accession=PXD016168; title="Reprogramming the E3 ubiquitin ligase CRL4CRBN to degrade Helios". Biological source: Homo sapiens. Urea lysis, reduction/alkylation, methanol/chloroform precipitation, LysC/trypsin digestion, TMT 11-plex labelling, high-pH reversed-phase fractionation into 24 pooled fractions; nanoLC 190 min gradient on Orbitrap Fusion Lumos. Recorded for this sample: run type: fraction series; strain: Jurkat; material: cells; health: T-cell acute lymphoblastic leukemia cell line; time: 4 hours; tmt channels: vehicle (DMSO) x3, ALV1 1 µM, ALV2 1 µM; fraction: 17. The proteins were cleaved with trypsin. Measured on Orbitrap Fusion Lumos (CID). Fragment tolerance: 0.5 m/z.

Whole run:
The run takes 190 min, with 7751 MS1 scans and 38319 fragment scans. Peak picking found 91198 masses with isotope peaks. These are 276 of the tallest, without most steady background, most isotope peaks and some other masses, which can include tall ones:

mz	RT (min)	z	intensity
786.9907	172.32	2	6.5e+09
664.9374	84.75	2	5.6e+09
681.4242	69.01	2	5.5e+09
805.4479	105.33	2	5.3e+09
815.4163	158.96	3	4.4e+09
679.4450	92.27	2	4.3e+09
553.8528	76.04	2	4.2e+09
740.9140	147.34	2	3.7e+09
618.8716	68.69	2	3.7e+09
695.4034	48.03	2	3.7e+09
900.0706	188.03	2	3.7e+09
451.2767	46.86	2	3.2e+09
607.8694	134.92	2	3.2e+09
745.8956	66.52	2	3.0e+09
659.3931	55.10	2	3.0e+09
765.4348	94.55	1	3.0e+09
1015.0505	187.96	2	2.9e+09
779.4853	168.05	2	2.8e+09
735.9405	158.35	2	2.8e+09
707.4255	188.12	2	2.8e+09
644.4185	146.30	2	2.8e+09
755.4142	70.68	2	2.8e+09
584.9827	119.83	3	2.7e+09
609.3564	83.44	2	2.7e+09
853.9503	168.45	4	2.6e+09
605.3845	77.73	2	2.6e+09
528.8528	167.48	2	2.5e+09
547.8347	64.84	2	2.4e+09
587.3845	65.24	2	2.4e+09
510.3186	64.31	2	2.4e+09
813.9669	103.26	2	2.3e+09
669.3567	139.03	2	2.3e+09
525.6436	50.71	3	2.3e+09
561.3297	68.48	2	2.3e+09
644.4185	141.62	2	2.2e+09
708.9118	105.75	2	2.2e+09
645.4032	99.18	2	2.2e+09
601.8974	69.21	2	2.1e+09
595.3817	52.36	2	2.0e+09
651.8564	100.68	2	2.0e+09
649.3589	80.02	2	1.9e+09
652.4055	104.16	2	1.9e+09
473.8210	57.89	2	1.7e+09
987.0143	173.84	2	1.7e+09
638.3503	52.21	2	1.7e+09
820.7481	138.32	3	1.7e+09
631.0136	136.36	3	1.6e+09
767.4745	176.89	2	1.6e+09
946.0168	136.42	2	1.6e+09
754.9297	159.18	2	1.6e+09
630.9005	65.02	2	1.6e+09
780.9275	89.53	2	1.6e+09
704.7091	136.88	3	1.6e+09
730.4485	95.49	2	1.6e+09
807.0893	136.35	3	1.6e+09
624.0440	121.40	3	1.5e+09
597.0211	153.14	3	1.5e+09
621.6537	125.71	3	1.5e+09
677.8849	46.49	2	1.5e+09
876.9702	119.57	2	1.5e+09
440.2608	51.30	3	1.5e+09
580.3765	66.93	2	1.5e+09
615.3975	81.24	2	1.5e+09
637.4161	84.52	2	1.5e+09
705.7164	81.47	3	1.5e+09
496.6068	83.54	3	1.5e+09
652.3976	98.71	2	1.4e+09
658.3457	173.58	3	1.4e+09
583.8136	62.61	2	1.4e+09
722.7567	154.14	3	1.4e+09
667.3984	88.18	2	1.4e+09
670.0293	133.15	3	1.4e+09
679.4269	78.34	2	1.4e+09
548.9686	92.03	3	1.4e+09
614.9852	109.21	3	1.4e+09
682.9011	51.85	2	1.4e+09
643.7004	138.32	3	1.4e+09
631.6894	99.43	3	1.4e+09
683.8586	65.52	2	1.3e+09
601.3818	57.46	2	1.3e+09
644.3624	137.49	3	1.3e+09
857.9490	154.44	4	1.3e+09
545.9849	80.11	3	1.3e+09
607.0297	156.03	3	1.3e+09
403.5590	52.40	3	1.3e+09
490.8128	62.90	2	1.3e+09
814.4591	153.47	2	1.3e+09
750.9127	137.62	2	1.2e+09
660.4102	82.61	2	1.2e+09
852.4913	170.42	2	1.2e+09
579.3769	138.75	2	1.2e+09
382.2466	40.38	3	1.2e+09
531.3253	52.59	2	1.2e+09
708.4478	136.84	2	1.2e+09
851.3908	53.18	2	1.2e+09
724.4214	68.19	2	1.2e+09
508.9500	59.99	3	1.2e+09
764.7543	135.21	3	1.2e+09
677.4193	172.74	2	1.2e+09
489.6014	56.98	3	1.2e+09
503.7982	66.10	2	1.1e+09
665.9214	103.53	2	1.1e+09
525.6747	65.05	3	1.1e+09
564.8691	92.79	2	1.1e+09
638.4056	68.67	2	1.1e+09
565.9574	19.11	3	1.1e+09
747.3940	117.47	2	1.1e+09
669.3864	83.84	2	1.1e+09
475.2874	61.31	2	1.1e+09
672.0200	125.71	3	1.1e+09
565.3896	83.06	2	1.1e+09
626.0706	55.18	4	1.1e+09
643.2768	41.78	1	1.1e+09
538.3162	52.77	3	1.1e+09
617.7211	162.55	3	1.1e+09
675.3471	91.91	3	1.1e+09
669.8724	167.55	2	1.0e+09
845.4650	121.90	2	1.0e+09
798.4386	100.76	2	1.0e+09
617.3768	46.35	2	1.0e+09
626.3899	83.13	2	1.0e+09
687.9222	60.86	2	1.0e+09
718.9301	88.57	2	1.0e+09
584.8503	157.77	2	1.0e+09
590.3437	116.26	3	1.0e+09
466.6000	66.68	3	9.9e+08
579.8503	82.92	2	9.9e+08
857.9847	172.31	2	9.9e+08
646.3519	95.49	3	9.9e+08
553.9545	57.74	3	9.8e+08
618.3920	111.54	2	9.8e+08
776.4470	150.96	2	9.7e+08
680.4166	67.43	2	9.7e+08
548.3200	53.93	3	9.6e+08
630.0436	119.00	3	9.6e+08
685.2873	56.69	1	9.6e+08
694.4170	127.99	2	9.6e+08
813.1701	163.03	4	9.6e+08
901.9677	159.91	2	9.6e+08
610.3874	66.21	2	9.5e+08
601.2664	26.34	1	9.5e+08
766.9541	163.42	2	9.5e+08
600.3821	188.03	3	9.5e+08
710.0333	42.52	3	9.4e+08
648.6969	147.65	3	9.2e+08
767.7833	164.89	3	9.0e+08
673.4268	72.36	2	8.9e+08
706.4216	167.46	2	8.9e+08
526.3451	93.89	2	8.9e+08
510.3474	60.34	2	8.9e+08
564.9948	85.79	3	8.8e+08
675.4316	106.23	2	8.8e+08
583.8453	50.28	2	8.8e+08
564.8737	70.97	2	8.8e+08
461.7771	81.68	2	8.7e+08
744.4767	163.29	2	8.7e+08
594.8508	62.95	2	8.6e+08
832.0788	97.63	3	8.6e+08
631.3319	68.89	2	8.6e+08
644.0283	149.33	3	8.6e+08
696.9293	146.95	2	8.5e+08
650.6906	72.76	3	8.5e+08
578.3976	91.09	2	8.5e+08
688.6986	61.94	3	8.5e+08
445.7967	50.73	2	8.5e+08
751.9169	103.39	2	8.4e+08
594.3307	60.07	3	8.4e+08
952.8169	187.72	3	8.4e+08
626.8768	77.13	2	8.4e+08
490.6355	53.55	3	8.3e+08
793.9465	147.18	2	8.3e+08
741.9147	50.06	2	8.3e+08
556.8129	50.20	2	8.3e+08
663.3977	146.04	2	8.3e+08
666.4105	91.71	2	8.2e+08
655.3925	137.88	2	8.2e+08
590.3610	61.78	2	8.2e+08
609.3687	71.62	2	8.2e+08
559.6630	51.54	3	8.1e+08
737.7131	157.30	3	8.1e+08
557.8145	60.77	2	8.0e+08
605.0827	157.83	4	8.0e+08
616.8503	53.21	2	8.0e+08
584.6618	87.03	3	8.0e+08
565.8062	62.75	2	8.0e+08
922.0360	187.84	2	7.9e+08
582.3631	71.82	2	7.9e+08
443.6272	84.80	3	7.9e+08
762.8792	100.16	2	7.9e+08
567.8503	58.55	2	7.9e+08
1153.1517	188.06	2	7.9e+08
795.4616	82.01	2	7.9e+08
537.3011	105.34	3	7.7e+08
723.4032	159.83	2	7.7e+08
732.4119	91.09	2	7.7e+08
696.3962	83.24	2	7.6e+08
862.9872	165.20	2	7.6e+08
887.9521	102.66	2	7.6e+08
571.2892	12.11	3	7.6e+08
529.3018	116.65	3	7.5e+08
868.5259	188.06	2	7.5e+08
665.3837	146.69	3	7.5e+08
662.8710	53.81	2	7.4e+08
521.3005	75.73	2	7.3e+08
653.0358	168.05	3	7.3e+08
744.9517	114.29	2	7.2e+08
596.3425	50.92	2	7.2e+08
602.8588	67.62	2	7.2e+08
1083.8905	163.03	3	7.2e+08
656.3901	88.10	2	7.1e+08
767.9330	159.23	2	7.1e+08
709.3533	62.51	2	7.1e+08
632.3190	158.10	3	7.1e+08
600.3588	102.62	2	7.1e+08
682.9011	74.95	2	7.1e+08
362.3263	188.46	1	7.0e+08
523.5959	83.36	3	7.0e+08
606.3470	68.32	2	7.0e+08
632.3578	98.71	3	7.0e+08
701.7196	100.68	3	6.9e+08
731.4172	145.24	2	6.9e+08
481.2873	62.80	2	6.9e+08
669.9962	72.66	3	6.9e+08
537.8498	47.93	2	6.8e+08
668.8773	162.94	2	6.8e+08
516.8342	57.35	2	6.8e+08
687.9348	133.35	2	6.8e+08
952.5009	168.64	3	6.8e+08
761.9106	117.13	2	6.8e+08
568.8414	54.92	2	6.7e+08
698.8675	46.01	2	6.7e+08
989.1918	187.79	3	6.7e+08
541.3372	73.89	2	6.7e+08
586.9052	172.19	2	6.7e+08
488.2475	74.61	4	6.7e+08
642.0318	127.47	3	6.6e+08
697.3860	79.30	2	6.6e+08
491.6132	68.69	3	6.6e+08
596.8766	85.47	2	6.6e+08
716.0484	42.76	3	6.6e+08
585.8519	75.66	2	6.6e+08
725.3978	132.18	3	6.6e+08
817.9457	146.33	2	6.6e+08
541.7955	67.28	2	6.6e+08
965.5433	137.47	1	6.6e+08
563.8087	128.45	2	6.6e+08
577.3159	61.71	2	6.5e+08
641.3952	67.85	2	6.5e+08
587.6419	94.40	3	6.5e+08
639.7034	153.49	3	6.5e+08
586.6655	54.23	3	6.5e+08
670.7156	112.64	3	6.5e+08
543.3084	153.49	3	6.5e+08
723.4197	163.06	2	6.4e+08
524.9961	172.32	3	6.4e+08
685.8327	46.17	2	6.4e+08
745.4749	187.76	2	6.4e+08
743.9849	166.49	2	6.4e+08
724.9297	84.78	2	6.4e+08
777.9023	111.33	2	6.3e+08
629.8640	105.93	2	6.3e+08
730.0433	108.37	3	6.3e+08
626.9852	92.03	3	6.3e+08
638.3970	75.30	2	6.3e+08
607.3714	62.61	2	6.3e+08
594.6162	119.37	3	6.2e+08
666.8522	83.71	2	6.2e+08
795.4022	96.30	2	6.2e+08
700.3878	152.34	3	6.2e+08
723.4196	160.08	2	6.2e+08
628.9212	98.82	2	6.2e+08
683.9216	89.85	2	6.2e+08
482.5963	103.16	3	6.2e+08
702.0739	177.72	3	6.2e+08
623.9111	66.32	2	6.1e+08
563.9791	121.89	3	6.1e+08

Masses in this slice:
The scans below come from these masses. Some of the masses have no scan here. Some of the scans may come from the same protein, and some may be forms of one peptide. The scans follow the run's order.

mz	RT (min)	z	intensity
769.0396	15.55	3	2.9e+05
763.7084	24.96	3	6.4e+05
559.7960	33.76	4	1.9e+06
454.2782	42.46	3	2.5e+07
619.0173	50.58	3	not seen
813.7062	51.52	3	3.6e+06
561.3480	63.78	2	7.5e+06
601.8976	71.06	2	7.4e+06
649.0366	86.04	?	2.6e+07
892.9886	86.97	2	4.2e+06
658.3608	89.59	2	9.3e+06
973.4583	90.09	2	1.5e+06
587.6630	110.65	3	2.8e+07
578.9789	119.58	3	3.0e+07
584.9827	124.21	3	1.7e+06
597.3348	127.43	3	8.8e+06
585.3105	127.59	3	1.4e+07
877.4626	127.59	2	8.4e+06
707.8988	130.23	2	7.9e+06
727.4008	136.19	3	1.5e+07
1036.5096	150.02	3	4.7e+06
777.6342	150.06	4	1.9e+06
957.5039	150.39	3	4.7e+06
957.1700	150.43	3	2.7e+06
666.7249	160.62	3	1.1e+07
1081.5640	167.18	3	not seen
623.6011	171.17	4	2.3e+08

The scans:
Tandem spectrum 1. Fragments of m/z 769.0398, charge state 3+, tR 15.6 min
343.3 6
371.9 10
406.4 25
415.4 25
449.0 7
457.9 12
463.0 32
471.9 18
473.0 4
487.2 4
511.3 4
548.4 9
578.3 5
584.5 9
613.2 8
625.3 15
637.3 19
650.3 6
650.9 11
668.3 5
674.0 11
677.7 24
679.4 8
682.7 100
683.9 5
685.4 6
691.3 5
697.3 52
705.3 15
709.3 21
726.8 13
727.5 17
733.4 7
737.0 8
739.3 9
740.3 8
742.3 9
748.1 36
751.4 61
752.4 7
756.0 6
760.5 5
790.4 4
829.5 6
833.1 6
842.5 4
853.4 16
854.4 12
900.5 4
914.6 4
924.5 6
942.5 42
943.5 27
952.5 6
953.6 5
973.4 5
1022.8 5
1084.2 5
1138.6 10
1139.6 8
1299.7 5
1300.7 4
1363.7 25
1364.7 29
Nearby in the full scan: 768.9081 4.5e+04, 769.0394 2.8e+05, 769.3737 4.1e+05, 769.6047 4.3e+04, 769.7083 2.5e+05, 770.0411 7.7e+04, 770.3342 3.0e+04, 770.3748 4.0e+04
Assigned peaks: 709.3 = y6, 853.4 = y8 +GS, 952.5 = y9 +V, 1138.6 = y11 +GE, 1363.7 = y13 +PQ, 682.7 = y13^2, 739.3 = y14^2 +I, 548.4 = b4, 685.4 = b5 +H, 742.3 = b6 +G, 371.9 = b6^2, 829.5 = b7 +S, 415.4 = b7^2, 942.5 = b8 +I, 471.9 = b8^2, 584.5 = b10^2 +PQ, 677.7 = b12^2 +GE, 726.8 = b13^2 +V, 842.5 = b16^2 +GSS, 1022.8 = b19^2 +NM(ox)V, 691.3 = y6-H2O, 924.5 = b8-H2O, 463.0 = b8-H2O^2, 943.5 = b8 iso1, 1139.6 = y11 iso1
Best candidate: (tmt)-GSSSHGSIPQGEVGSSNM(ox)VSR (confidence 0.99)

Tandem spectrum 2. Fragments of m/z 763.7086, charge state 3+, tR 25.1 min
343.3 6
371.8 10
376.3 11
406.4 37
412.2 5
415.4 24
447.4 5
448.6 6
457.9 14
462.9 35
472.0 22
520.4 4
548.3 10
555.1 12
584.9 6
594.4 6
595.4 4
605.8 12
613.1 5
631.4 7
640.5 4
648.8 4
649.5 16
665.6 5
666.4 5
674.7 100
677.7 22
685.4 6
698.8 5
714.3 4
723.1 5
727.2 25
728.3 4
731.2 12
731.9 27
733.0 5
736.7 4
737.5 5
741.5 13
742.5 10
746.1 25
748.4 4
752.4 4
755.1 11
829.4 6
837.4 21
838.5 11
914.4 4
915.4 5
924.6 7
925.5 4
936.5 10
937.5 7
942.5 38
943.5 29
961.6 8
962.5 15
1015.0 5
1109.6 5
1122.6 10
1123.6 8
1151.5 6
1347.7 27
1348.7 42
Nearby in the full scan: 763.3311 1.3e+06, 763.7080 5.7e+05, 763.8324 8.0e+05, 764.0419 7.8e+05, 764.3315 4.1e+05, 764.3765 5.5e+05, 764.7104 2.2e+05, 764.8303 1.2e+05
Relative to scan 1, the neutral mass is about 15.99 Da lighter. Shared peaks include that scan's b5, b6^2, b7, b7^2, b8, b8^2, b12^2 and b13^2. Shifted by that mass, divided by the ion's charge: scan 1's y8 to 837.4, y9 to 936.5, y11 to 1122.6, y13 to 1347.7, y13^2 to 674.7.
Assigned peaks: 837.4 = y8, 936.5 = y9 +V, 1122.6 = y11 +GE, 1347.7 = y13 +PQ, 674.7 = y13^2, 731.2 = y14^2 +I, 548.3 = b4, 685.4 = b5 +H, 371.8 = b6^2 +G, 829.4 = b7 +S, 415.4 = b7^2, 942.5 = b8 +I, 472.0 = b8^2, 613.1 = b11^2 +PQG, 677.7 = b12^2 +E, 727.2 = b13^2 +V, 406.4 = b7-H2O^2, 924.6 = b8-H2O, 462.9 = b8-H2O^2, 838.5 = y8 iso1, 925.5 = b8-H2O iso1, 937.5 = y9 iso1, 943.5 = b8 iso1, 1123.6 = y11 iso1
Best candidate: (tmt)-GSSSHGSIPQGEVGSSNMVSR (confidence 0.99)

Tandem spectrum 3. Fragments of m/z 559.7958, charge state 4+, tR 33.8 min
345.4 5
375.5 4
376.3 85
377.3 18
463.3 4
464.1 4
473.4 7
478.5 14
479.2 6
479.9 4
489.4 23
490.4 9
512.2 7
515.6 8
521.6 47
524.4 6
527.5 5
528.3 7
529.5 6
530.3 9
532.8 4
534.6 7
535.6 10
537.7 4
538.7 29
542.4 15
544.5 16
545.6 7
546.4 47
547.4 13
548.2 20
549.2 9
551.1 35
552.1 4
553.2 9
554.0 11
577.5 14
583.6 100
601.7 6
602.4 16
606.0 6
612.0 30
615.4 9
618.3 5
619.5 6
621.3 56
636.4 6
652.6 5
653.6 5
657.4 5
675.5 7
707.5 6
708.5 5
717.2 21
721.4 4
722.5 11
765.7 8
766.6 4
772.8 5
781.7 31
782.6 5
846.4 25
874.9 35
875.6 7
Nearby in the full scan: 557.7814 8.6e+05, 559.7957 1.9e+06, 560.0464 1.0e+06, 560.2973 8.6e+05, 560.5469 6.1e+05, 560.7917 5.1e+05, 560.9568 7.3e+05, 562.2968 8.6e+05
Assigned peaks: 376.3 = y1 +K(tmt), 489.4 = y2 +L, 546.4 = y3 +G, 675.5 = y4 +E, 765.7 = y11^2, 636.4 = b4, 707.5 = b5 +A, 544.5 = b8^2 +SHR, 717.2 = b11^2 +N(deam)TE, 478.5 = b11^3, 781.7 = b12^2 +E, 521.6 = b12^3, 846.4 = b13^2 +E, 874.9 = b14^2 +G, 583.6 = b14^3, 621.3 = b15^3 +L, 535.6 = b8-H2O^2 or b3, 377.3 = y1 iso1, 490.4 = y2 iso1, 547.4 = y3 iso1
Best candidate: (tmt)-SFATASHRN(deam)TEEEGLK(tmt) (confidence 0.90)

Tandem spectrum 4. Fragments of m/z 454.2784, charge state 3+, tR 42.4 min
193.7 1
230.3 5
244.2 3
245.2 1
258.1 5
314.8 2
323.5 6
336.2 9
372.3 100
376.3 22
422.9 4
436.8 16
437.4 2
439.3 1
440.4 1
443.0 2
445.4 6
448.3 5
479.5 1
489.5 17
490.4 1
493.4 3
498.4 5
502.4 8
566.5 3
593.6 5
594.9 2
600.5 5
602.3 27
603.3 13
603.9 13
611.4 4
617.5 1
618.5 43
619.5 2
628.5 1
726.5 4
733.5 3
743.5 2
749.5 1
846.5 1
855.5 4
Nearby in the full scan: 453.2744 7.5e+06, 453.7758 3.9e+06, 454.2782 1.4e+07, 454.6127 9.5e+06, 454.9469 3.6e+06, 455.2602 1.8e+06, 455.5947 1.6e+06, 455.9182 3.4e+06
Assigned peaks: 376.3 = y1 +K(tmt), 489.5 = y2 +L, 618.5 = y3 +E, 733.5 = y4 +D, 314.8 = b3^2 +(tmt)-REL, 743.5 = b4 +D, 372.3 = b4^2, 436.8 = b5^2 +E, 493.4 = b6^2 +L, 498.4 = b2-NH3, 611.4 = b3-NH3, 726.5 = b4-NH3, 855.5 = b5-NH3, 490.4 = y2 iso1, 619.5 = y3 iso1
Best candidate: (tmt)-RELDELK(tmt) (confidence 0.90)

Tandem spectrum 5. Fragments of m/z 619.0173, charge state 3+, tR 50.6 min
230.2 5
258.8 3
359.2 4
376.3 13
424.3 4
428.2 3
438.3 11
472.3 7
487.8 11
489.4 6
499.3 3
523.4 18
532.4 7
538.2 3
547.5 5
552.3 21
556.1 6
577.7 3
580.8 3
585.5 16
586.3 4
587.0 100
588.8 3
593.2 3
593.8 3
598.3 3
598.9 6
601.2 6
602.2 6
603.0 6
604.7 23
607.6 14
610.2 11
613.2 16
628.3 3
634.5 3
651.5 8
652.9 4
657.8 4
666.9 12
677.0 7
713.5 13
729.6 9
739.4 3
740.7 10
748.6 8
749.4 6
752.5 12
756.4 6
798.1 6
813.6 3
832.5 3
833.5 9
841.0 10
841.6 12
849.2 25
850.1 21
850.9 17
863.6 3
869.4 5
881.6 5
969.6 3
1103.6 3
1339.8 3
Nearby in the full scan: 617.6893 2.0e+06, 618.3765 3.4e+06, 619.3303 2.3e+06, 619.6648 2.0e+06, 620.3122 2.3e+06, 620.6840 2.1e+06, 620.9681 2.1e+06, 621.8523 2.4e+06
Assigned peaks: 359.2 = b1 +(tmt)-E, 472.3 = b2 +L, 585.5 = b3 +L, 713.5 = b4 +Q, 841.6 = b5 +Q, 969.6 = b6 +Q, 1339.8 = b9 +LQE, 841.0 = b12^2 +ANR, 613.2 = precursor-H2O^3, 586.3 = b3 iso1
Best candidate: (tmt)-ELLQQQLQEANRR (confidence 0.99)

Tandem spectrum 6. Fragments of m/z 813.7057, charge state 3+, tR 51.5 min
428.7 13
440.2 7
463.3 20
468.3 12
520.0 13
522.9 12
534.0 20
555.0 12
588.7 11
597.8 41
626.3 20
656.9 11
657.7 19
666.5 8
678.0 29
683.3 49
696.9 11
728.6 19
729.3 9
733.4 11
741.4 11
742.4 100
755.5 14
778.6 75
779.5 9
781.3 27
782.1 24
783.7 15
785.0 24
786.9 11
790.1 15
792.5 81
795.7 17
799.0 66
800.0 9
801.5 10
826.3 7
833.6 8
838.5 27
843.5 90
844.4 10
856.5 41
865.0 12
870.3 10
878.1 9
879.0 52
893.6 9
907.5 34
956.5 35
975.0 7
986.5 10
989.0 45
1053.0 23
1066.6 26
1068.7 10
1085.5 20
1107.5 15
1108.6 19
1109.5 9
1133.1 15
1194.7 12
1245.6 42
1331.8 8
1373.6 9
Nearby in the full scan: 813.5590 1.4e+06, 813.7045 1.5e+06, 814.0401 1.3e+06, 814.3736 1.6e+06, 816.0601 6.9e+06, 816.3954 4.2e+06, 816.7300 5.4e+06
Assigned peaks: 463.3 = y3 +QC(cam)R, 626.3 = y4 +Y, 683.3 = y5 +G, 843.5 = y6 +C(cam), 956.5 = y7 +I, 1085.5 = y8 +E, 1245.6 = y9 +C(cam), 1373.6 = y10 +Q, 792.5 = y12^2 +PL, 986.5 = y16^2, 468.3 = b2 +(tmt)-TH, 755.5 = b5 +TGE, 856.5 = b6 +T, 428.7 = b6^2, 1066.6 = b8 +PL, 534.0 = b8^2, 1194.7 = b9 +Q, 597.8 = b9^2, 678.0 = b10^2 +C(cam), 742.4 = b11^2 +E, 799.0 = b12^2 +I, 879.0 = b13^2 +C(cam), 989.0 = b15^2 +GY, 1053.0 = b16^2 +Q, 1133.1 = b17^2 +C(cam), 666.5 = y5-NH3, 826.3 = y6-NH3, 838.5 = b6-H2O, 733.4 = b11-H2O^2, 790.1 = b12-H2O^2, 440.2 = a2, 907.5 = y14^2 or b14^2, 844.4 = y6 iso1
Best candidate: (tmt)-THTGETPLQC(cam)EIC(cam)GYQC(cam)R (confidence 0.99)

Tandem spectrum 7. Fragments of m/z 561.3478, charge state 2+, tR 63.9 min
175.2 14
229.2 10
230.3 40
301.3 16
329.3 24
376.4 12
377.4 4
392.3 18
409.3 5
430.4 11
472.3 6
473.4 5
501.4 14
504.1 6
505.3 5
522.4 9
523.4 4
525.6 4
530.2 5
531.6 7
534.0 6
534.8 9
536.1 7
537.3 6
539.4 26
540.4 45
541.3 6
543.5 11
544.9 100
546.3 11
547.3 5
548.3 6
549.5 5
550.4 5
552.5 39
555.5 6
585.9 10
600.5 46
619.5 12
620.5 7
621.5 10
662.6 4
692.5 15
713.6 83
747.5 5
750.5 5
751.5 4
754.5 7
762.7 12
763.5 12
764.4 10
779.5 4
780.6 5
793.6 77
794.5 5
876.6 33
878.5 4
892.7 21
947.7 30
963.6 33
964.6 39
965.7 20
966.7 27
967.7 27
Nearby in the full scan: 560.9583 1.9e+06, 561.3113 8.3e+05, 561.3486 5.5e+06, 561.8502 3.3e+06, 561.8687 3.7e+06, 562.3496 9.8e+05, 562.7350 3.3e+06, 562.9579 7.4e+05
Assigned peaks: 175.2 = y1 +R, 409.3 = y3 +YA, 522.4 = y4 +I, 621.5 = y5 +V, 692.5 = y6 +A, 793.6 = y7 +T, 329.3 = b1 +(tmt)-V, 430.4 = b2 +T, 501.4 = b3 +A, 600.5 = b4 +V, 713.6 = b5 +I, 876.6 = b6 +Y, 947.7 = b7 +A, 229.2 = y2-NH3, 392.3 = y3-NH3, 301.3 = a1, 552.5 = precursor-H2O^2, 523.4 = y4 iso1, 794.5 = y7 iso1
Best candidate: (tmt)-VTAVIYAR (confidence 0.99)

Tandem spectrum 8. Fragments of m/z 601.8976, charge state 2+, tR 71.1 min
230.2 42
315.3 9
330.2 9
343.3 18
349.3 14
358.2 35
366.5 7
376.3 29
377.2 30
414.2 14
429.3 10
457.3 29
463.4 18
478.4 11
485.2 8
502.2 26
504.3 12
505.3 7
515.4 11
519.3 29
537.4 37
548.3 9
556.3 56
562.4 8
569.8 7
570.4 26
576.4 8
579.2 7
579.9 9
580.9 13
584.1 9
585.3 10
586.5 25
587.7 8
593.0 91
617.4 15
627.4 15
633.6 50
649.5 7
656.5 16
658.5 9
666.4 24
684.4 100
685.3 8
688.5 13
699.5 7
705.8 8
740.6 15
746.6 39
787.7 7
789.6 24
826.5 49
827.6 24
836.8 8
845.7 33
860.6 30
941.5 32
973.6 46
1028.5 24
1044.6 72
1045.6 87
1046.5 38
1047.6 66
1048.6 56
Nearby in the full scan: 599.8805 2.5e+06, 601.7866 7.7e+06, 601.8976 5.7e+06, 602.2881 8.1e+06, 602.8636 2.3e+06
Assigned peaks: 376.3 = y1 +K(tmt), 463.4 = y2 +S, 576.4 = y3 +L, 633.6 = y4 +G, 746.6 = y5 +L, 845.7 = y6 +V, 358.2 = b1 +(tmt)-Q, 457.3 = b2 +V, 570.4 = b3 +L, 627.4 = b4 +G, 740.6 = b5 +L, 330.2 = a1, 429.3 = a2, 593.0 = precursor-H2O^2
Best candidate: (tmt)-QVLGLSK(tmt) (confidence 0.85); else none of these (confidence 0.15)

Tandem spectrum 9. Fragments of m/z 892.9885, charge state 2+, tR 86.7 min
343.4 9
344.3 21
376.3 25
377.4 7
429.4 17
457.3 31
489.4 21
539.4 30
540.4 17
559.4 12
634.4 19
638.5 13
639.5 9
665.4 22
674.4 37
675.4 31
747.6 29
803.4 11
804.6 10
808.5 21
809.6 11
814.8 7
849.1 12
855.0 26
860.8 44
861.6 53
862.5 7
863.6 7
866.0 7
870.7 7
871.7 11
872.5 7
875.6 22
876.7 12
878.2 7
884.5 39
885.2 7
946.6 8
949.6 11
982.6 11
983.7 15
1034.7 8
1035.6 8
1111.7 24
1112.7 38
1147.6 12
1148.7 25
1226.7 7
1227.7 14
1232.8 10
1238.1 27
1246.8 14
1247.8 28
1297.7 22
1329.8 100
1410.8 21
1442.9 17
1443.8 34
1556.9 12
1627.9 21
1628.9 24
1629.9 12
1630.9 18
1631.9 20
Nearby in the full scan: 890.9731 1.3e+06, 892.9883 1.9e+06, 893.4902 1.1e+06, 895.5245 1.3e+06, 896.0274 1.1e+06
Assigned peaks: 376.3 = y1 +K(tmt), 539.4 = y2 +Y, 638.5 = y3 +V, 808.5 = y5 +GL, 982.6 = y7 +SS, 1111.7 = y8 +E, 1226.7 = y9 +D, 343.4 = b1 +(tmt)-I, 559.4 = b3 +SE, 674.4 = b4 +D, 803.4 = b5 +E, 1147.6 = b9, 1246.8 = b10 +V, 377.4 = y1 iso1, 809.6 = y5 iso1
Best candidate: (tmt)-ISEDESSGLVYK(tmt) (confidence 0.99)

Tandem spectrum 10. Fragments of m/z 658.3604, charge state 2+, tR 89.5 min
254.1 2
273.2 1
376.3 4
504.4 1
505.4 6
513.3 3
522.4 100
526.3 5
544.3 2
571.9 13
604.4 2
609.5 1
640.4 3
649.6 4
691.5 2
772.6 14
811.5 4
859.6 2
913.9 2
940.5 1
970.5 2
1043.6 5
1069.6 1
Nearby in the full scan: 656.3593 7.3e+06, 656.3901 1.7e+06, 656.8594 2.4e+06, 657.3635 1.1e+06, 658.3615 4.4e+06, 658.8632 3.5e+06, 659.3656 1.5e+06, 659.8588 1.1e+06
Assigned peaks: 376.3 = y1 +K(tmt), 505.4 = y2 +E, 604.4 = y3 +V, 772.6 = y5 +PA, 1043.6 = y8 +PSS, 522.4 = y8^2, 571.9 = y9^2 +V, 273.2 = b2 +(ac)-MV, 544.3 = b5 +PSS, 811.5 = b8 +PAV, 940.5 = b9 +E, 513.3 = y8-H2O^2, 526.3 = b5-H2O, 649.6 = precursor-H2O^2
Best candidate: (ac)-MVPSSPAVEK(tmt) (confidence 0.99)

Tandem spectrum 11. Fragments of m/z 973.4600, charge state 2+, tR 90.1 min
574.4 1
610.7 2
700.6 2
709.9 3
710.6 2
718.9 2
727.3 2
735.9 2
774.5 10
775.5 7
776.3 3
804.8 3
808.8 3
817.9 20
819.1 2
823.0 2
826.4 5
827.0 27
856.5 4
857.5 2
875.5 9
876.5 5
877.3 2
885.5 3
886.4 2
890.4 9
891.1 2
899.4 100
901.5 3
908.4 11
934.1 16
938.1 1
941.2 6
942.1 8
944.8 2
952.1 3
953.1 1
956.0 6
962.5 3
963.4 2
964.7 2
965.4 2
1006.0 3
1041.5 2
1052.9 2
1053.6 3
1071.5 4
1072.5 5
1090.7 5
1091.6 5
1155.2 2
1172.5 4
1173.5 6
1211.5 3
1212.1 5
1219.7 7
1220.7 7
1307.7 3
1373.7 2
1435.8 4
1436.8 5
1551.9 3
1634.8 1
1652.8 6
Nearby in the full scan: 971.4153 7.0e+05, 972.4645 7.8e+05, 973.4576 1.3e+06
Assigned peaks: 856.5 = y7, 1071.5 = y9 +SQ, 1172.5 = y10 +T, 574.4 = b3 +(tmt)-SQE, 774.5 = b5 +SL, 875.5 = b6 +T, 962.5 = b7 +S, 1090.7 = b8 +Q, 1219.7 = b9 +E, 1435.8 = b11 +SE, 1634.8 = b13-NH3, 876.5 = b6 iso1, 963.4 = b7 iso1
Best candidate: (tmt)-SQESLTSQESEDTYL (confidence 0.90)

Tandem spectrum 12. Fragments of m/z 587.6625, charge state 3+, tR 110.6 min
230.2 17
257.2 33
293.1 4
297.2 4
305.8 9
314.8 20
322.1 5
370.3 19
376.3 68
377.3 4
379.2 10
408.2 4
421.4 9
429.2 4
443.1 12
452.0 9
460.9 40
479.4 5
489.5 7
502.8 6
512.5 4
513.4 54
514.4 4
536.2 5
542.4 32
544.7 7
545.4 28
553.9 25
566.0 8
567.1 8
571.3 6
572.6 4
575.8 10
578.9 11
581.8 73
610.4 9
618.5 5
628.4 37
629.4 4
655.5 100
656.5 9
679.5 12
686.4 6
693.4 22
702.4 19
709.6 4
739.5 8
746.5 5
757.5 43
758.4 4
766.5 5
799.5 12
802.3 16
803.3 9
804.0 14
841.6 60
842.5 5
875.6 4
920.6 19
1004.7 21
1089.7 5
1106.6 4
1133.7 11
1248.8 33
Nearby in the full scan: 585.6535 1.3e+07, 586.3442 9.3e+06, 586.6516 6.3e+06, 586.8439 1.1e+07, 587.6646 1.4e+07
Assigned peaks: 376.3 = y1 +K(tmt), 513.4 = y2 +H, 257.2 = y2^2, 628.4 = y3 +D, 314.8 = y3^2, 757.5 = y4 +E, 379.2 = y4^2, 920.6 = y5 +Y, 460.9 = y5^2, 1106.6 = y6 +W, 553.9 = y6^2, 709.6 = y9^2 +VVI, 542.4 = b3 +(tmt)-NVV, 655.5 = b4 +I, 841.6 = b5 +W, 421.4 = b5^2, 1004.7 = b6 +Y, 502.8 = b6^2, 1133.7 = b7 +E, 1248.8 = b8 +D, 693.4 = b9^2 +H, 739.5 = y4-H2O, 452.0 = y5-H2O^2, 1089.7 = y6-NH3, 610.4 = y7^2 or y3-H2O, 581.8 = precursor-H2O^3, 377.3 = y1 iso1, 629.4 = y3 iso1, 656.5 = b4 iso1, 758.4 = y4 iso1, 842.5 = b5 iso1
Best candidate: (tmt)-NVVIWYEDHK(tmt) (confidence 0.99)

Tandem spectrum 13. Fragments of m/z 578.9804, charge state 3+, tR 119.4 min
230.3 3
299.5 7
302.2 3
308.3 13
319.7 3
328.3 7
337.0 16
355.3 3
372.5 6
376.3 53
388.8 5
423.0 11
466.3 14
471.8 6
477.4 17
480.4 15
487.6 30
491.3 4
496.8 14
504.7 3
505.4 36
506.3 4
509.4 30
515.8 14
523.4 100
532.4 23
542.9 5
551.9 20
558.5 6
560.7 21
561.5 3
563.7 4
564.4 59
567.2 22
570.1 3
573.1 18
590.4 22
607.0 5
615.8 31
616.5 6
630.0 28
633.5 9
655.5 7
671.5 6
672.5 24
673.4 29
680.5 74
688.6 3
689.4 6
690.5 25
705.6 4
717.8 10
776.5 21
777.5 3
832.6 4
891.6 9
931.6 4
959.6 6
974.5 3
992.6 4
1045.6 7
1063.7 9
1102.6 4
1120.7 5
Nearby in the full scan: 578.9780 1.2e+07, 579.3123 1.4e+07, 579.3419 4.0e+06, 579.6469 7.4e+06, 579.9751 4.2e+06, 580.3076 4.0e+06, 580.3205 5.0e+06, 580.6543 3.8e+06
Assigned peaks: 376.3 = y1 +K(tmt), 505.4 = y2 +E, 633.5 = y3 +Q, 690.5 = y4 +G, 423.0 = y6^2 +T(-h2o)A, 959.6 = y7 +D, 480.4 = y7^2, 491.3 = b2 +(tmt)-FN, 590.4 = b3 +V, 776.5 = b4 +W, 891.6 = b5 +D, 974.5 = b6 +T(-h2o), 487.6 = b6^2, 1045.6 = b7 +A, 523.4 = b7^2, 1102.6 = b8 +G, 551.9 = b8^2, 615.8 = b9^2 +Q, 672.5 = y4-H2O, 673.4 = y4-NH3, 564.4 = y8-H2O^2, 542.9 = b8-H2O^2, 607.0 = b9-H2O^2, 506.3 = y2 iso1, 777.5 = b4 iso1
Best candidate: (tmt)-FNVWDT(-h2o)AGQEK(tmt) (confidence 0.35); else none of these (confidence 0.65)

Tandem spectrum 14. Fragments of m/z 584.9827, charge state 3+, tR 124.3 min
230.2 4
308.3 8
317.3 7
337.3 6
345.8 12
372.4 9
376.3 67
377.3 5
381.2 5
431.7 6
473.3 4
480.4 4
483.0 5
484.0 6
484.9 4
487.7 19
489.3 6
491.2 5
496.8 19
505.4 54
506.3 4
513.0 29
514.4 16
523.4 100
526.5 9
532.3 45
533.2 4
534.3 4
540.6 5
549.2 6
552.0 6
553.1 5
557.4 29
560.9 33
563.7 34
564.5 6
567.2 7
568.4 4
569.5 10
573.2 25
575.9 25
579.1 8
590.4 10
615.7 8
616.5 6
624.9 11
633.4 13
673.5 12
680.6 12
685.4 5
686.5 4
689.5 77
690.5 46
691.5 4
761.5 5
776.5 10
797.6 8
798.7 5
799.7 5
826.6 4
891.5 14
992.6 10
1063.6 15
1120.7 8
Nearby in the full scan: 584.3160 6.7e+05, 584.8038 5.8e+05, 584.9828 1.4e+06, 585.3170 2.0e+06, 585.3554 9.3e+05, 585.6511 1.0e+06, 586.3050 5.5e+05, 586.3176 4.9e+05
Assigned peaks: 376.3 = y1 +K(tmt), 505.4 = y2 +E, 633.4 = y3 +Q, 317.3 = y3^2, 690.5 = y4 +G, 345.8 = y4^2, 761.5 = y5 +A, 381.2 = y5^2, 431.7 = y6^2 +T, 489.3 = y7^2 +D, 491.2 = b2 +(tmt)-FN, 590.4 = b3 +V, 776.5 = b4 +W, 891.5 = b5 +D, 992.6 = b6 +T, 496.8 = b6^2, 1063.6 = b7 +A, 532.3 = b7^2, 1120.7 = b8 +G, 560.9 = b8^2, 624.9 = b9^2 +Q, 673.5 = y4-NH3, 372.4 = y5-H2O^2, 473.3 = b2-H2O, 523.4 = b7-H2O^2, 552.0 = b8-H2O^2, 680.6 = b10-H2O^2 or y10-NH3^2, 579.1 = precursor-H2O^3, 506.3 = y2 iso1, 691.5 = y4 iso1
Best candidate: (tmt)-FNVWDTAGQEK(tmt) (confidence 0.99)

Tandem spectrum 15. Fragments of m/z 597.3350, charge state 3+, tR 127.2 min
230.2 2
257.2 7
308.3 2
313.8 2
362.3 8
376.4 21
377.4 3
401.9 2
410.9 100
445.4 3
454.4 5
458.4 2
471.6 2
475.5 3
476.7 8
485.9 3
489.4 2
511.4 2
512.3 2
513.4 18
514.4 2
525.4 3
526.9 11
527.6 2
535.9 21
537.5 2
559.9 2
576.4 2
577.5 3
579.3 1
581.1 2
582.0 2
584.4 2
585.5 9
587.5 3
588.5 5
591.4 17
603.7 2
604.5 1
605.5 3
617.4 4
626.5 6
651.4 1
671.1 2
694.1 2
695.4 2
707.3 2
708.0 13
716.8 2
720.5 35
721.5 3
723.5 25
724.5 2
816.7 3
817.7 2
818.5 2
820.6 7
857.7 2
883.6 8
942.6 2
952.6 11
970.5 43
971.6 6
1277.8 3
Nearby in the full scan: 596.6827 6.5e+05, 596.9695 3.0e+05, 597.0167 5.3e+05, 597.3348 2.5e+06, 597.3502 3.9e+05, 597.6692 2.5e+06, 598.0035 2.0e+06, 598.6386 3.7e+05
Assigned peaks: 376.4 = y1 +K(tmt), 513.4 = y2 +H, 257.2 = y2^2, 626.5 = y3 +L, 723.5 = y4 +P, 362.3 = y4^2, 820.6 = y5 +P, 410.9 = y5^2, 454.4 = y6^2 +S, 535.9 = y7^2 +Y, 458.4 = b2 +(tmt)-DL, 605.5 = b3 +F, 720.5 = b4 +D, 883.6 = b5 +Y, 970.5 = b6 +S, 485.9 = b6^2, 1277.8 = b9 +PPL, 708.0 = b10^2 +H, 526.9 = y7-H2O^2, 587.5 = b3-H2O, 952.6 = b6-H2O, 525.4 = b7-H2O^2, 577.5 = a3, 591.4 = precursor-H2O^3, 377.4 = y1 iso1, 514.4 = y2 iso1, 721.5 = b4 iso1, 724.5 = y4 iso1, 971.6 = b6 iso1
Best candidate: (tmt)-DLFDYSPPLHK(tmt) (confidence 0.99)

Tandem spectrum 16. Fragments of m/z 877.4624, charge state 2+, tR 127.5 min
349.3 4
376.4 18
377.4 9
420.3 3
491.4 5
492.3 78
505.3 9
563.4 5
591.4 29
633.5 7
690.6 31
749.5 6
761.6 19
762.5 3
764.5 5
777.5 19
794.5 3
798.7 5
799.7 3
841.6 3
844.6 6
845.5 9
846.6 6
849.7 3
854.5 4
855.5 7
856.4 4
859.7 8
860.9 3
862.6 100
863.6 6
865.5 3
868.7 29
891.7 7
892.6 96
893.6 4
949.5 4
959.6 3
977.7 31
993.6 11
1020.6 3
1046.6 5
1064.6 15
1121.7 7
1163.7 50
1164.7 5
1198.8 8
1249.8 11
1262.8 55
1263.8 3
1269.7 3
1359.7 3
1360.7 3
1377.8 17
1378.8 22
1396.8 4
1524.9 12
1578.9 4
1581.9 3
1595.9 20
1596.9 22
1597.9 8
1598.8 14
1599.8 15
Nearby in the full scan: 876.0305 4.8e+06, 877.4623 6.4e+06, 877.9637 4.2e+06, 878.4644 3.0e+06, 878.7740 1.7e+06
Relative to scan 14, the neutral mass is about 0.98 Da heavier. The peaks in common include scan 14's y1, y2, y3, y4 and y5.
Assigned peaks: 376.4 = y1 +K(tmt), 505.3 = y2 +E, 633.5 = y3 +Q, 690.6 = y4 +G, 761.6 = y5 +A, 862.6 = y6 +T, 977.7 = y7 +D, 1163.7 = y8 +W, 1262.8 = y9 +V, 1377.8 = y10 +N(deam), 377.4 = b1 +(tmt)-F, 492.3 = b2 +N(deam), 591.4 = b3 +V, 777.5 = b4 +W, 892.6 = b5 +D, 993.6 = b6 +T, 1064.6 = b7 +A, 1121.7 = b8 +G, 1249.8 = b9 +Q, 1378.8 = b10 +E, 844.6 = y6-H2O, 845.5 = y6-NH3, 959.6 = y7-H2O, 1359.7 = y10-H2O, 1046.6 = b7-H2O, 349.3 = a1, 563.4 = a3, 749.5 = a4, 868.7 = precursor-H2O^2, 762.5 = y5 iso1, 846.6 = y6-NH3 iso1, 863.6 = y6 iso1, 893.6 = b5 iso1, 1164.7 = y8 iso1, 1263.8 = y9 iso1
Best candidate: (tmt)-FN(deam)VWDTAGQEK(tmt) (confidence 0.98)

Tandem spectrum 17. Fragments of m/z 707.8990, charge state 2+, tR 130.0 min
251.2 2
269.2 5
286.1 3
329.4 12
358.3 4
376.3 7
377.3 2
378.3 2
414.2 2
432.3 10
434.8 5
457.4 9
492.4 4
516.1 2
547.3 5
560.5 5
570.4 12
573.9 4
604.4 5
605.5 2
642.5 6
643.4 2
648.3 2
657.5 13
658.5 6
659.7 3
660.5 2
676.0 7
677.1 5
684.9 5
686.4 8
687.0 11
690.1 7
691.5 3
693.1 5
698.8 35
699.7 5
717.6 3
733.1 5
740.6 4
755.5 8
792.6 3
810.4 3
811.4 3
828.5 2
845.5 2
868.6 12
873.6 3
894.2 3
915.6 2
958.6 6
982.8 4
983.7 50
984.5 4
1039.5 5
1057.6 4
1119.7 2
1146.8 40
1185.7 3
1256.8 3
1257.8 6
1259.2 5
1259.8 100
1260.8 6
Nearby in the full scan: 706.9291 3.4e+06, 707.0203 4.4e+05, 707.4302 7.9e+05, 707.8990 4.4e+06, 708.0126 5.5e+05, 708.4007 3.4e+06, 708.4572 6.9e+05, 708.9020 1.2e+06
Assigned peaks: 269.2 = y2 +LH, 432.3 = y3 +Y, 547.3 = y4 +D, 845.5 = y7 +QGL, 958.6 = y8 +L, 1057.6 = y9 +V, 358.3 = b1 +(tmt)-Q, 457.4 = b2 +V, 570.4 = b3 +L, 755.5 = b5 +QG, 868.6 = b6 +L, 983.7 = b7 +D, 1146.8 = b8 +Y, 1259.8 = b9 +L, 251.2 = y2-H2O, 642.5 = y5-H2O, 828.5 = y7-NH3, 698.8 = precursor-H2O^2, 643.4 = y5-H2O iso1, 984.5 = b7 iso1, 1260.8 = b9 iso1
Best candidate: (tmt)-QVLQGLDYLH (confidence 0.99)

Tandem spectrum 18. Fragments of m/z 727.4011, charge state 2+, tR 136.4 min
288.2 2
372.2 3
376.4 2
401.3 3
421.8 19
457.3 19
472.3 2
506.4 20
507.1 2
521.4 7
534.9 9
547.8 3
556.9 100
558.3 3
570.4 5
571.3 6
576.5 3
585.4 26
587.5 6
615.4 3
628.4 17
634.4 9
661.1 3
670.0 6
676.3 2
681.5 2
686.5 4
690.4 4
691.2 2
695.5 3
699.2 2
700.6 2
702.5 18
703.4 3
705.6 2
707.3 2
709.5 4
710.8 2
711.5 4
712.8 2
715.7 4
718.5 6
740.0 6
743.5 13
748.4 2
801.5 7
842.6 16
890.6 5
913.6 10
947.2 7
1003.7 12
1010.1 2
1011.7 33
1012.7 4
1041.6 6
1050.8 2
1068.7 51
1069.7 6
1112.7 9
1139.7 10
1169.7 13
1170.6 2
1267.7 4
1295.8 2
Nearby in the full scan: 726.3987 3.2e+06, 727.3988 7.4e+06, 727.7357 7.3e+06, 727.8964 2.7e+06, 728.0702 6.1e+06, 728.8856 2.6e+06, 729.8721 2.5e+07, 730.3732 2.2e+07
Assigned peaks: none
Best candidate: no reliable match

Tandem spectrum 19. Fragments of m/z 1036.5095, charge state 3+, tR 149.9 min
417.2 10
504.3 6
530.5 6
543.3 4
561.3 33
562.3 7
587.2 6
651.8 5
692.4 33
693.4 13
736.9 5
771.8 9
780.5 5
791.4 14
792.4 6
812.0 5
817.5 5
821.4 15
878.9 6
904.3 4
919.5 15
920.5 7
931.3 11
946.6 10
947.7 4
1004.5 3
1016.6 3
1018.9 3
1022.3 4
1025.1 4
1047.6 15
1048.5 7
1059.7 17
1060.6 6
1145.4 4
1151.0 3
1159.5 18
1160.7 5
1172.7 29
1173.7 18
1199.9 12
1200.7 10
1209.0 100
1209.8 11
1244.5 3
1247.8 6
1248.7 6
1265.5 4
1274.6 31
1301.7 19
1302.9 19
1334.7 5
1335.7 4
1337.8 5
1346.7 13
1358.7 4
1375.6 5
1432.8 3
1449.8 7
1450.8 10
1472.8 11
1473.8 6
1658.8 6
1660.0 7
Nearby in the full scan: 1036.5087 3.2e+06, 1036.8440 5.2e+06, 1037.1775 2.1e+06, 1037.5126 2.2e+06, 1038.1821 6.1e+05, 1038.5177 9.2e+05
Assigned peaks: 417.2 = y4, 504.3 = y5 +S, 561.3 = y6 +G, 692.4 = y7 +M, 791.4 = y8 +V, 919.5 = y9 +Q, 1047.6 = y10 +Q, 1247.8 = y12 +SI, 1334.7 = y13 +S, 1449.8 = y14 +D, 1025.1 = y20^2, 817.5 = b6, 946.6 = b7 +E, 1059.7 = b8 +I, 1172.7 = b9 +I, 1301.7 = b10 +E, 1358.7 = b11 +G, 1472.8 = b12 +N, 1658.8 = b14 +SV, 931.3 = b16^2 +DS, 1159.5 = b20^2, 1209.0 = b21^2 +V, 1274.6 = b22^2 +M, 1302.9 = b23^2 +G, 543.3 = y6-H2O, 1199.9 = b21-H2O^2, 562.3 = y6 iso1, 693.4 = y7 iso1, 792.4 = y8 iso1, 920.5 = y9 iso1, 947.7 = b7 iso1, 1048.5 = y10 iso1, 1060.6 = b8 iso1, 1173.7 = b9 iso1, 1248.7 = y12 iso1, 1335.7 = y13 iso1, 1473.8 = b12 iso1, 1660.0 = b14 iso1
Best candidate: (tmt)-ATANTEEIIEGNSVDSSIQQVMGSGGQR (confidence 0.99)

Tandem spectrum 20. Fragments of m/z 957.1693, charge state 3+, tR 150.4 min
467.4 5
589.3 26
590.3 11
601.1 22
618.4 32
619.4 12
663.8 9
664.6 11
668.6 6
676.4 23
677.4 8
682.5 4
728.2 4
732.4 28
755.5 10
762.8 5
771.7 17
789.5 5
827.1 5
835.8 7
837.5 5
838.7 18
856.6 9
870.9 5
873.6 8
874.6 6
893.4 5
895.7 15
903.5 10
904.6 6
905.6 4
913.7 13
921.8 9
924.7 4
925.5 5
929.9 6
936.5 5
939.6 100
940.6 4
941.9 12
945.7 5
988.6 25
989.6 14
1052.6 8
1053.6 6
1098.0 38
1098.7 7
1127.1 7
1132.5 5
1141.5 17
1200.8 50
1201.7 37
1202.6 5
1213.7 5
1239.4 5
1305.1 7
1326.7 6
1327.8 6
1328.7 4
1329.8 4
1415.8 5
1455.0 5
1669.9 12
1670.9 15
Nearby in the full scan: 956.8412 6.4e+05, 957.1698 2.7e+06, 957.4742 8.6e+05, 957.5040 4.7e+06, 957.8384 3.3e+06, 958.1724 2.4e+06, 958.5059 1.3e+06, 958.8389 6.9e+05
Assigned peaks: 589.3 = y5, 676.4 = y6 +S, 789.5 = y7 +L, 903.5 = y8 +N, 1200.8 = y11 +PSL, 601.1 = y11^2, 1415.8 = y13 +SQ, 941.9 = y17^2, 618.4 = b4, 873.6 = b7 +PSA, 988.6 = b8 +D, 1213.7 = b10 +PQ, 1326.7 = b11 +L, 771.7 = b13^2 +QS, 1669.9 = b14 +Q, 1098.0 = b19^2, 1141.5 = b20^2 +S, 1239.4 = b22^2 +PV, 590.3 = y5 iso1, 619.4 = b4 iso1, 677.4 = y6 iso1, 874.6 = b7 iso1, 904.6 = y8 iso1, 989.6 = b8 iso1, 1201.7 = y11 iso1, 1327.8 = b11 iso1, 1670.9 = b14 iso1
Best candidate: (tmt)-SSTLPSADPQLQSQPSLNLSPVMSR (confidence 0.99)

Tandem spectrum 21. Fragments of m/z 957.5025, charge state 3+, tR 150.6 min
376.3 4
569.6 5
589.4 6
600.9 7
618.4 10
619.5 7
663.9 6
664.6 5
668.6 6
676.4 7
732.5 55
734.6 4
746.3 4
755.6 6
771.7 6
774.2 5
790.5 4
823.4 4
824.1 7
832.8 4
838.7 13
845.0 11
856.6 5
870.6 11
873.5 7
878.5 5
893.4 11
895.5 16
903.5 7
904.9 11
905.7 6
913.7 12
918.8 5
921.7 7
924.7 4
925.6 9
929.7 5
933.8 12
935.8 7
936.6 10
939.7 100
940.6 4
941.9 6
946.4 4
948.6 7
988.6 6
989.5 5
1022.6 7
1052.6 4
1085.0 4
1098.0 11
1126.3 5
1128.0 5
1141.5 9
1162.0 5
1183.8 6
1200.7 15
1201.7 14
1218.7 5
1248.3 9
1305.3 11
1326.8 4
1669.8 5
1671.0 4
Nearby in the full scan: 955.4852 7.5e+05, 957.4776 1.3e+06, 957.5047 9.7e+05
Assigned peaks: 589.4 = y5, 676.4 = y6 +S, 903.5 = y8 +NL, 1200.7 = y11 +PSL, 600.9 = y11^2, 893.4 = y16^2, 618.4 = b4, 873.5 = b7 +PSA, 988.6 = b8 +D, 1326.8 = b11 +PQL, 1669.8 = b14 +QSQ, 1098.0 = b19^2, 732.5 = b19^3, 1141.5 = b20^2 +S, 1201.7 = y11 iso1, 1671.0 = b14 iso1
Best candidate: (tmt)-SSTLPSADPQLQSQPSLNLSPVMSR at M+1 (confidence 0.80); else none of these (confidence 0.20)

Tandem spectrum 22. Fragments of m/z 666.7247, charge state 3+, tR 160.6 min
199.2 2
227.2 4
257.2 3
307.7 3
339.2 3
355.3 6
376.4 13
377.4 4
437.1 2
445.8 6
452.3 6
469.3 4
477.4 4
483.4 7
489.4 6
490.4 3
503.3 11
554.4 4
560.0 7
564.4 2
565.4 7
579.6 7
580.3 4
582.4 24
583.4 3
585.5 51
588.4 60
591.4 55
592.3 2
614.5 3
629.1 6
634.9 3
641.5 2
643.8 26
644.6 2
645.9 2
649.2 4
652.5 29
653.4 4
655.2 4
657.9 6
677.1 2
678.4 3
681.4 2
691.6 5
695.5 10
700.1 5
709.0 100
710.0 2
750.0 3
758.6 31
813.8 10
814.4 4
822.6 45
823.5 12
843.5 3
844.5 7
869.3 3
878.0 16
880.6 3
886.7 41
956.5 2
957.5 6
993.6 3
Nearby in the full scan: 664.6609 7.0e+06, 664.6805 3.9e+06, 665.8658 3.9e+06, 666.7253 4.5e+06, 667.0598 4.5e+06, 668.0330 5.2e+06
Assigned peaks: 376.4 = y1 +K(tmt), 477.4 = y2 +T, 614.5 = y3 +H, 503.3 = y6^2 +DYL, 560.0 = y7^2 +L, 588.4 = y8^2 +G, 652.5 = y9^2 +Q, 709.0 = y10^2 +L, 758.6 = y11^2 +V, 822.6 = y12^2 +Q, 886.7 = y13^2 +Q, 591.4 = y13^3, 227.2 = b2 +II, 355.3 = b3 +Q, 483.4 = b4 +Q, 582.4 = b5 +V, 695.5 = b6 +L, 880.6 = b8 +QG, 993.6 = b9 +L, 813.8 = y12-H2O^2, 564.4 = b5-H2O, 199.2 = a2, 643.8 = y9-NH3^2 or y9-H2O^2, 878.0 = y13-NH3^2 or y13-H2O^2, 377.4 = y1 iso1, 583.4 = b5 iso1
Best candidate: IIQQVLQGLDYLHTK(tmt) (confidence 0.99)

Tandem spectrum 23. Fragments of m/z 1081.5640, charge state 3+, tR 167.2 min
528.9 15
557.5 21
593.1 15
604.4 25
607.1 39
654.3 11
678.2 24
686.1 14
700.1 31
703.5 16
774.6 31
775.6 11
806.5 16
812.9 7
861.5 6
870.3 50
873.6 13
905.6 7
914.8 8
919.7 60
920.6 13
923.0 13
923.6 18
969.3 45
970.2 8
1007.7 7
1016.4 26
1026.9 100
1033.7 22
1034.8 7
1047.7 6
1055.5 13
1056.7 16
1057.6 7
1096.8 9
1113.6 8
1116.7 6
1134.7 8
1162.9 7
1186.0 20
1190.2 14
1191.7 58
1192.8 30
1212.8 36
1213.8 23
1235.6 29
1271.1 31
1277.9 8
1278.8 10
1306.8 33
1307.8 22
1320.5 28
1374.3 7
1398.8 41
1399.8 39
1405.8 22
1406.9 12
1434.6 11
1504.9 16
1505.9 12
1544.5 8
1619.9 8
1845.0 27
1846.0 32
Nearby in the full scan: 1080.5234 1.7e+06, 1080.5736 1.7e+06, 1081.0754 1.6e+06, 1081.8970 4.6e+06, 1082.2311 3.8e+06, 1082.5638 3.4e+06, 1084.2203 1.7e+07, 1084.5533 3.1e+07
Assigned peaks: 604.4 = y3 +NNK(tmt), 703.5 = y4 +V, 774.6 = y5 +A, 873.6 = y6 +V, 1033.7 = y7 +C(cam), 1134.7 = y8 +T, 1191.7 = y9 +G, 1306.8 = y10 +D, 1405.8 = y11 +V, 1504.9 = y12 +V, 1619.9 = y13 +D, 1845.0 = y15 +PQ, 1016.4 = y16^2 +W, 1162.9 = y19^2 +HGV, 806.5 = b5, 1056.7 = b7 +LH, 528.9 = b7^2, 1113.6 = b8 +G, 557.5 = b8^2, 1212.8 = b9 +V, 607.1 = b9^2, 1398.8 = b10 +W, 700.1 = b10^2, 870.3 = b13^2 +PQD, 969.3 = b15^2 +VV, 1026.9 = b16^2 +D, 1055.5 = b17^2 +G, 1186.0 = b19^2 +TC(cam), 1235.6 = b20^2 +V, 1320.5 = b22^2 +AV, 1434.6 = b24^2 +NN, 1116.7 = y8-H2O, 1374.3 = y23-H2O^2, 1096.8 = b18-H2O^2, 919.7 = b14^2 or b6, 775.6 = y5 iso1, 1034.8 = y7 iso1, 1057.6 = b7 iso1, 1192.8 = y9 iso1, 1213.8 = b9 iso1, 1307.8 = y10 iso1, 1399.8 = b10 iso1, 1406.9 = y11 iso1, 1505.9 = y12 iso1, 1846.0 = y15 iso1
Best candidate: (tmt)-FTAEQLHGVWPQDVVDGTC(cam)VAVNNK(tmt) (confidence 0.99)

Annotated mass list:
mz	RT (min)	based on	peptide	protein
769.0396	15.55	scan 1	(tmt)-GSSSHGSIPQGEVGSSNM(ox)VSR	RIC1
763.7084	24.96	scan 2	(tmt)-GSSSHGSIPQGEVGSSNMVSR	RIC1
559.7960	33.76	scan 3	(tmt)-SFATASHRN(deam)TEEEGLK(tmt)	BCLAF1
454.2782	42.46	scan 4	(tmt)-RELDELK(tmt)	-
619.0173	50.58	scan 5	(tmt)-ELLQQQLQEANRR	GABPB2
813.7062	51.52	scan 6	(tmt)-THTGETPLQC(cam)EIC(cam)GYQC(cam)R	ZNF653
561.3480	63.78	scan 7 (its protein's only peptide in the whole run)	(tmt)-VTAVIYAR	LRIF1 (rests on one peptide)
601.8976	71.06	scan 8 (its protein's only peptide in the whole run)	(tmt)-QVLGLSK(tmt)	GCH1 (rests on one peptide)
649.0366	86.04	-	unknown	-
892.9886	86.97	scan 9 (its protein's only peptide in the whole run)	(tmt)-ISEDESSGLVYK(tmt)	BLTP3B (rests on one peptide)
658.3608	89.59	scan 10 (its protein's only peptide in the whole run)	(ac)-MVPSSPAVEK(tmt)	SLC19A1 (rests on one peptide)
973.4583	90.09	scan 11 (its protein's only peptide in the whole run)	(tmt)-SQESLTSQESEDTYL	TBC1D10A (rests on one peptide)
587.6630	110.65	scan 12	(tmt)-NVVIWYEDHK(tmt)	ZNF653
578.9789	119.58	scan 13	(tmt)-FNVWDT(-h2o)AGQEK(tmt) (only a guess)	RAN, if the peptide is right
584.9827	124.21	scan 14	(tmt)-FNVWDTAGQEK(tmt)	RAN
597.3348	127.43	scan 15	(tmt)-DLFDYSPPLHK(tmt)	BCLAF1
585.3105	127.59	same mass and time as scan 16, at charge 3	(tmt)-FN(deam)VWDTAGQEK(tmt)	RAN
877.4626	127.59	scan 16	(tmt)-FN(deam)VWDTAGQEK(tmt)	RAN
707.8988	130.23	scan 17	(tmt)-QVLQGLDYLH	SRPK1 (or a close relative)
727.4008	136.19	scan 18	unknown	-
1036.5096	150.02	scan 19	(tmt)-ATANTEEIIEGNSVDSSIQQVMGSGGQR	GABPB2
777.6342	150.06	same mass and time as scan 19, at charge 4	(tmt)-ATANTEEIIEGNSVDSSIQQVMGSGGQR	GABPB2
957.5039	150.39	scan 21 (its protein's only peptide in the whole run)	(tmt)-SSTLPSADPQLQSQPSLNLSPVMSR at M+1 (uncertain)	E2F7, if the peptide is right (rests on one peptide)
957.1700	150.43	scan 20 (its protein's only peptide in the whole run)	(tmt)-SSTLPSADPQLQSQPSLNLSPVMSR	E2F7 (rests on one peptide)
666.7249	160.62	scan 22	IIQQVLQGLDYLHTK(tmt)	SRPK1
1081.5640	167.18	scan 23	(tmt)-FTAEQLHGVWPQDVVDGTC(cam)VAVNNK(tmt)	RIC1
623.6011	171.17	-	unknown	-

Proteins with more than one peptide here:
- Scans 1, 2 and 23: 2 peptides of Guanine nucleotide exchange factor subunit RIC1 (RIC1, Q4ADV7). These scans cover residues 237-261 and 1379-1399 of its 1423 residues.
- Scans 3 and 15: 2 peptides of Bcl-2-associated transcription factor 1 (BCLAF1, Q9NYF8). These scans cover residues 422-437 and 507-517 of its 920 residues.
- Scans 5 and 19: 2 peptides of GA-binding protein subunit beta-2 (GABPB2, Q8TAK5). These scans cover residues 244-271 and 355-367 of its 448 residues.
- Scans 6 and 12: 2 peptides of Zinc finger protein 653 (ZNF653, Q96CK0). These scans cover residues 125-134 and 549-566 of its 615 residues.
- Scans 17 and 22: 2 peptides of SRSF protein kinase 1 (SRPK1, Q96SB4). These scans cover residues 192-206 of its 655 residues. 1 of the peptides could also come from a close relative.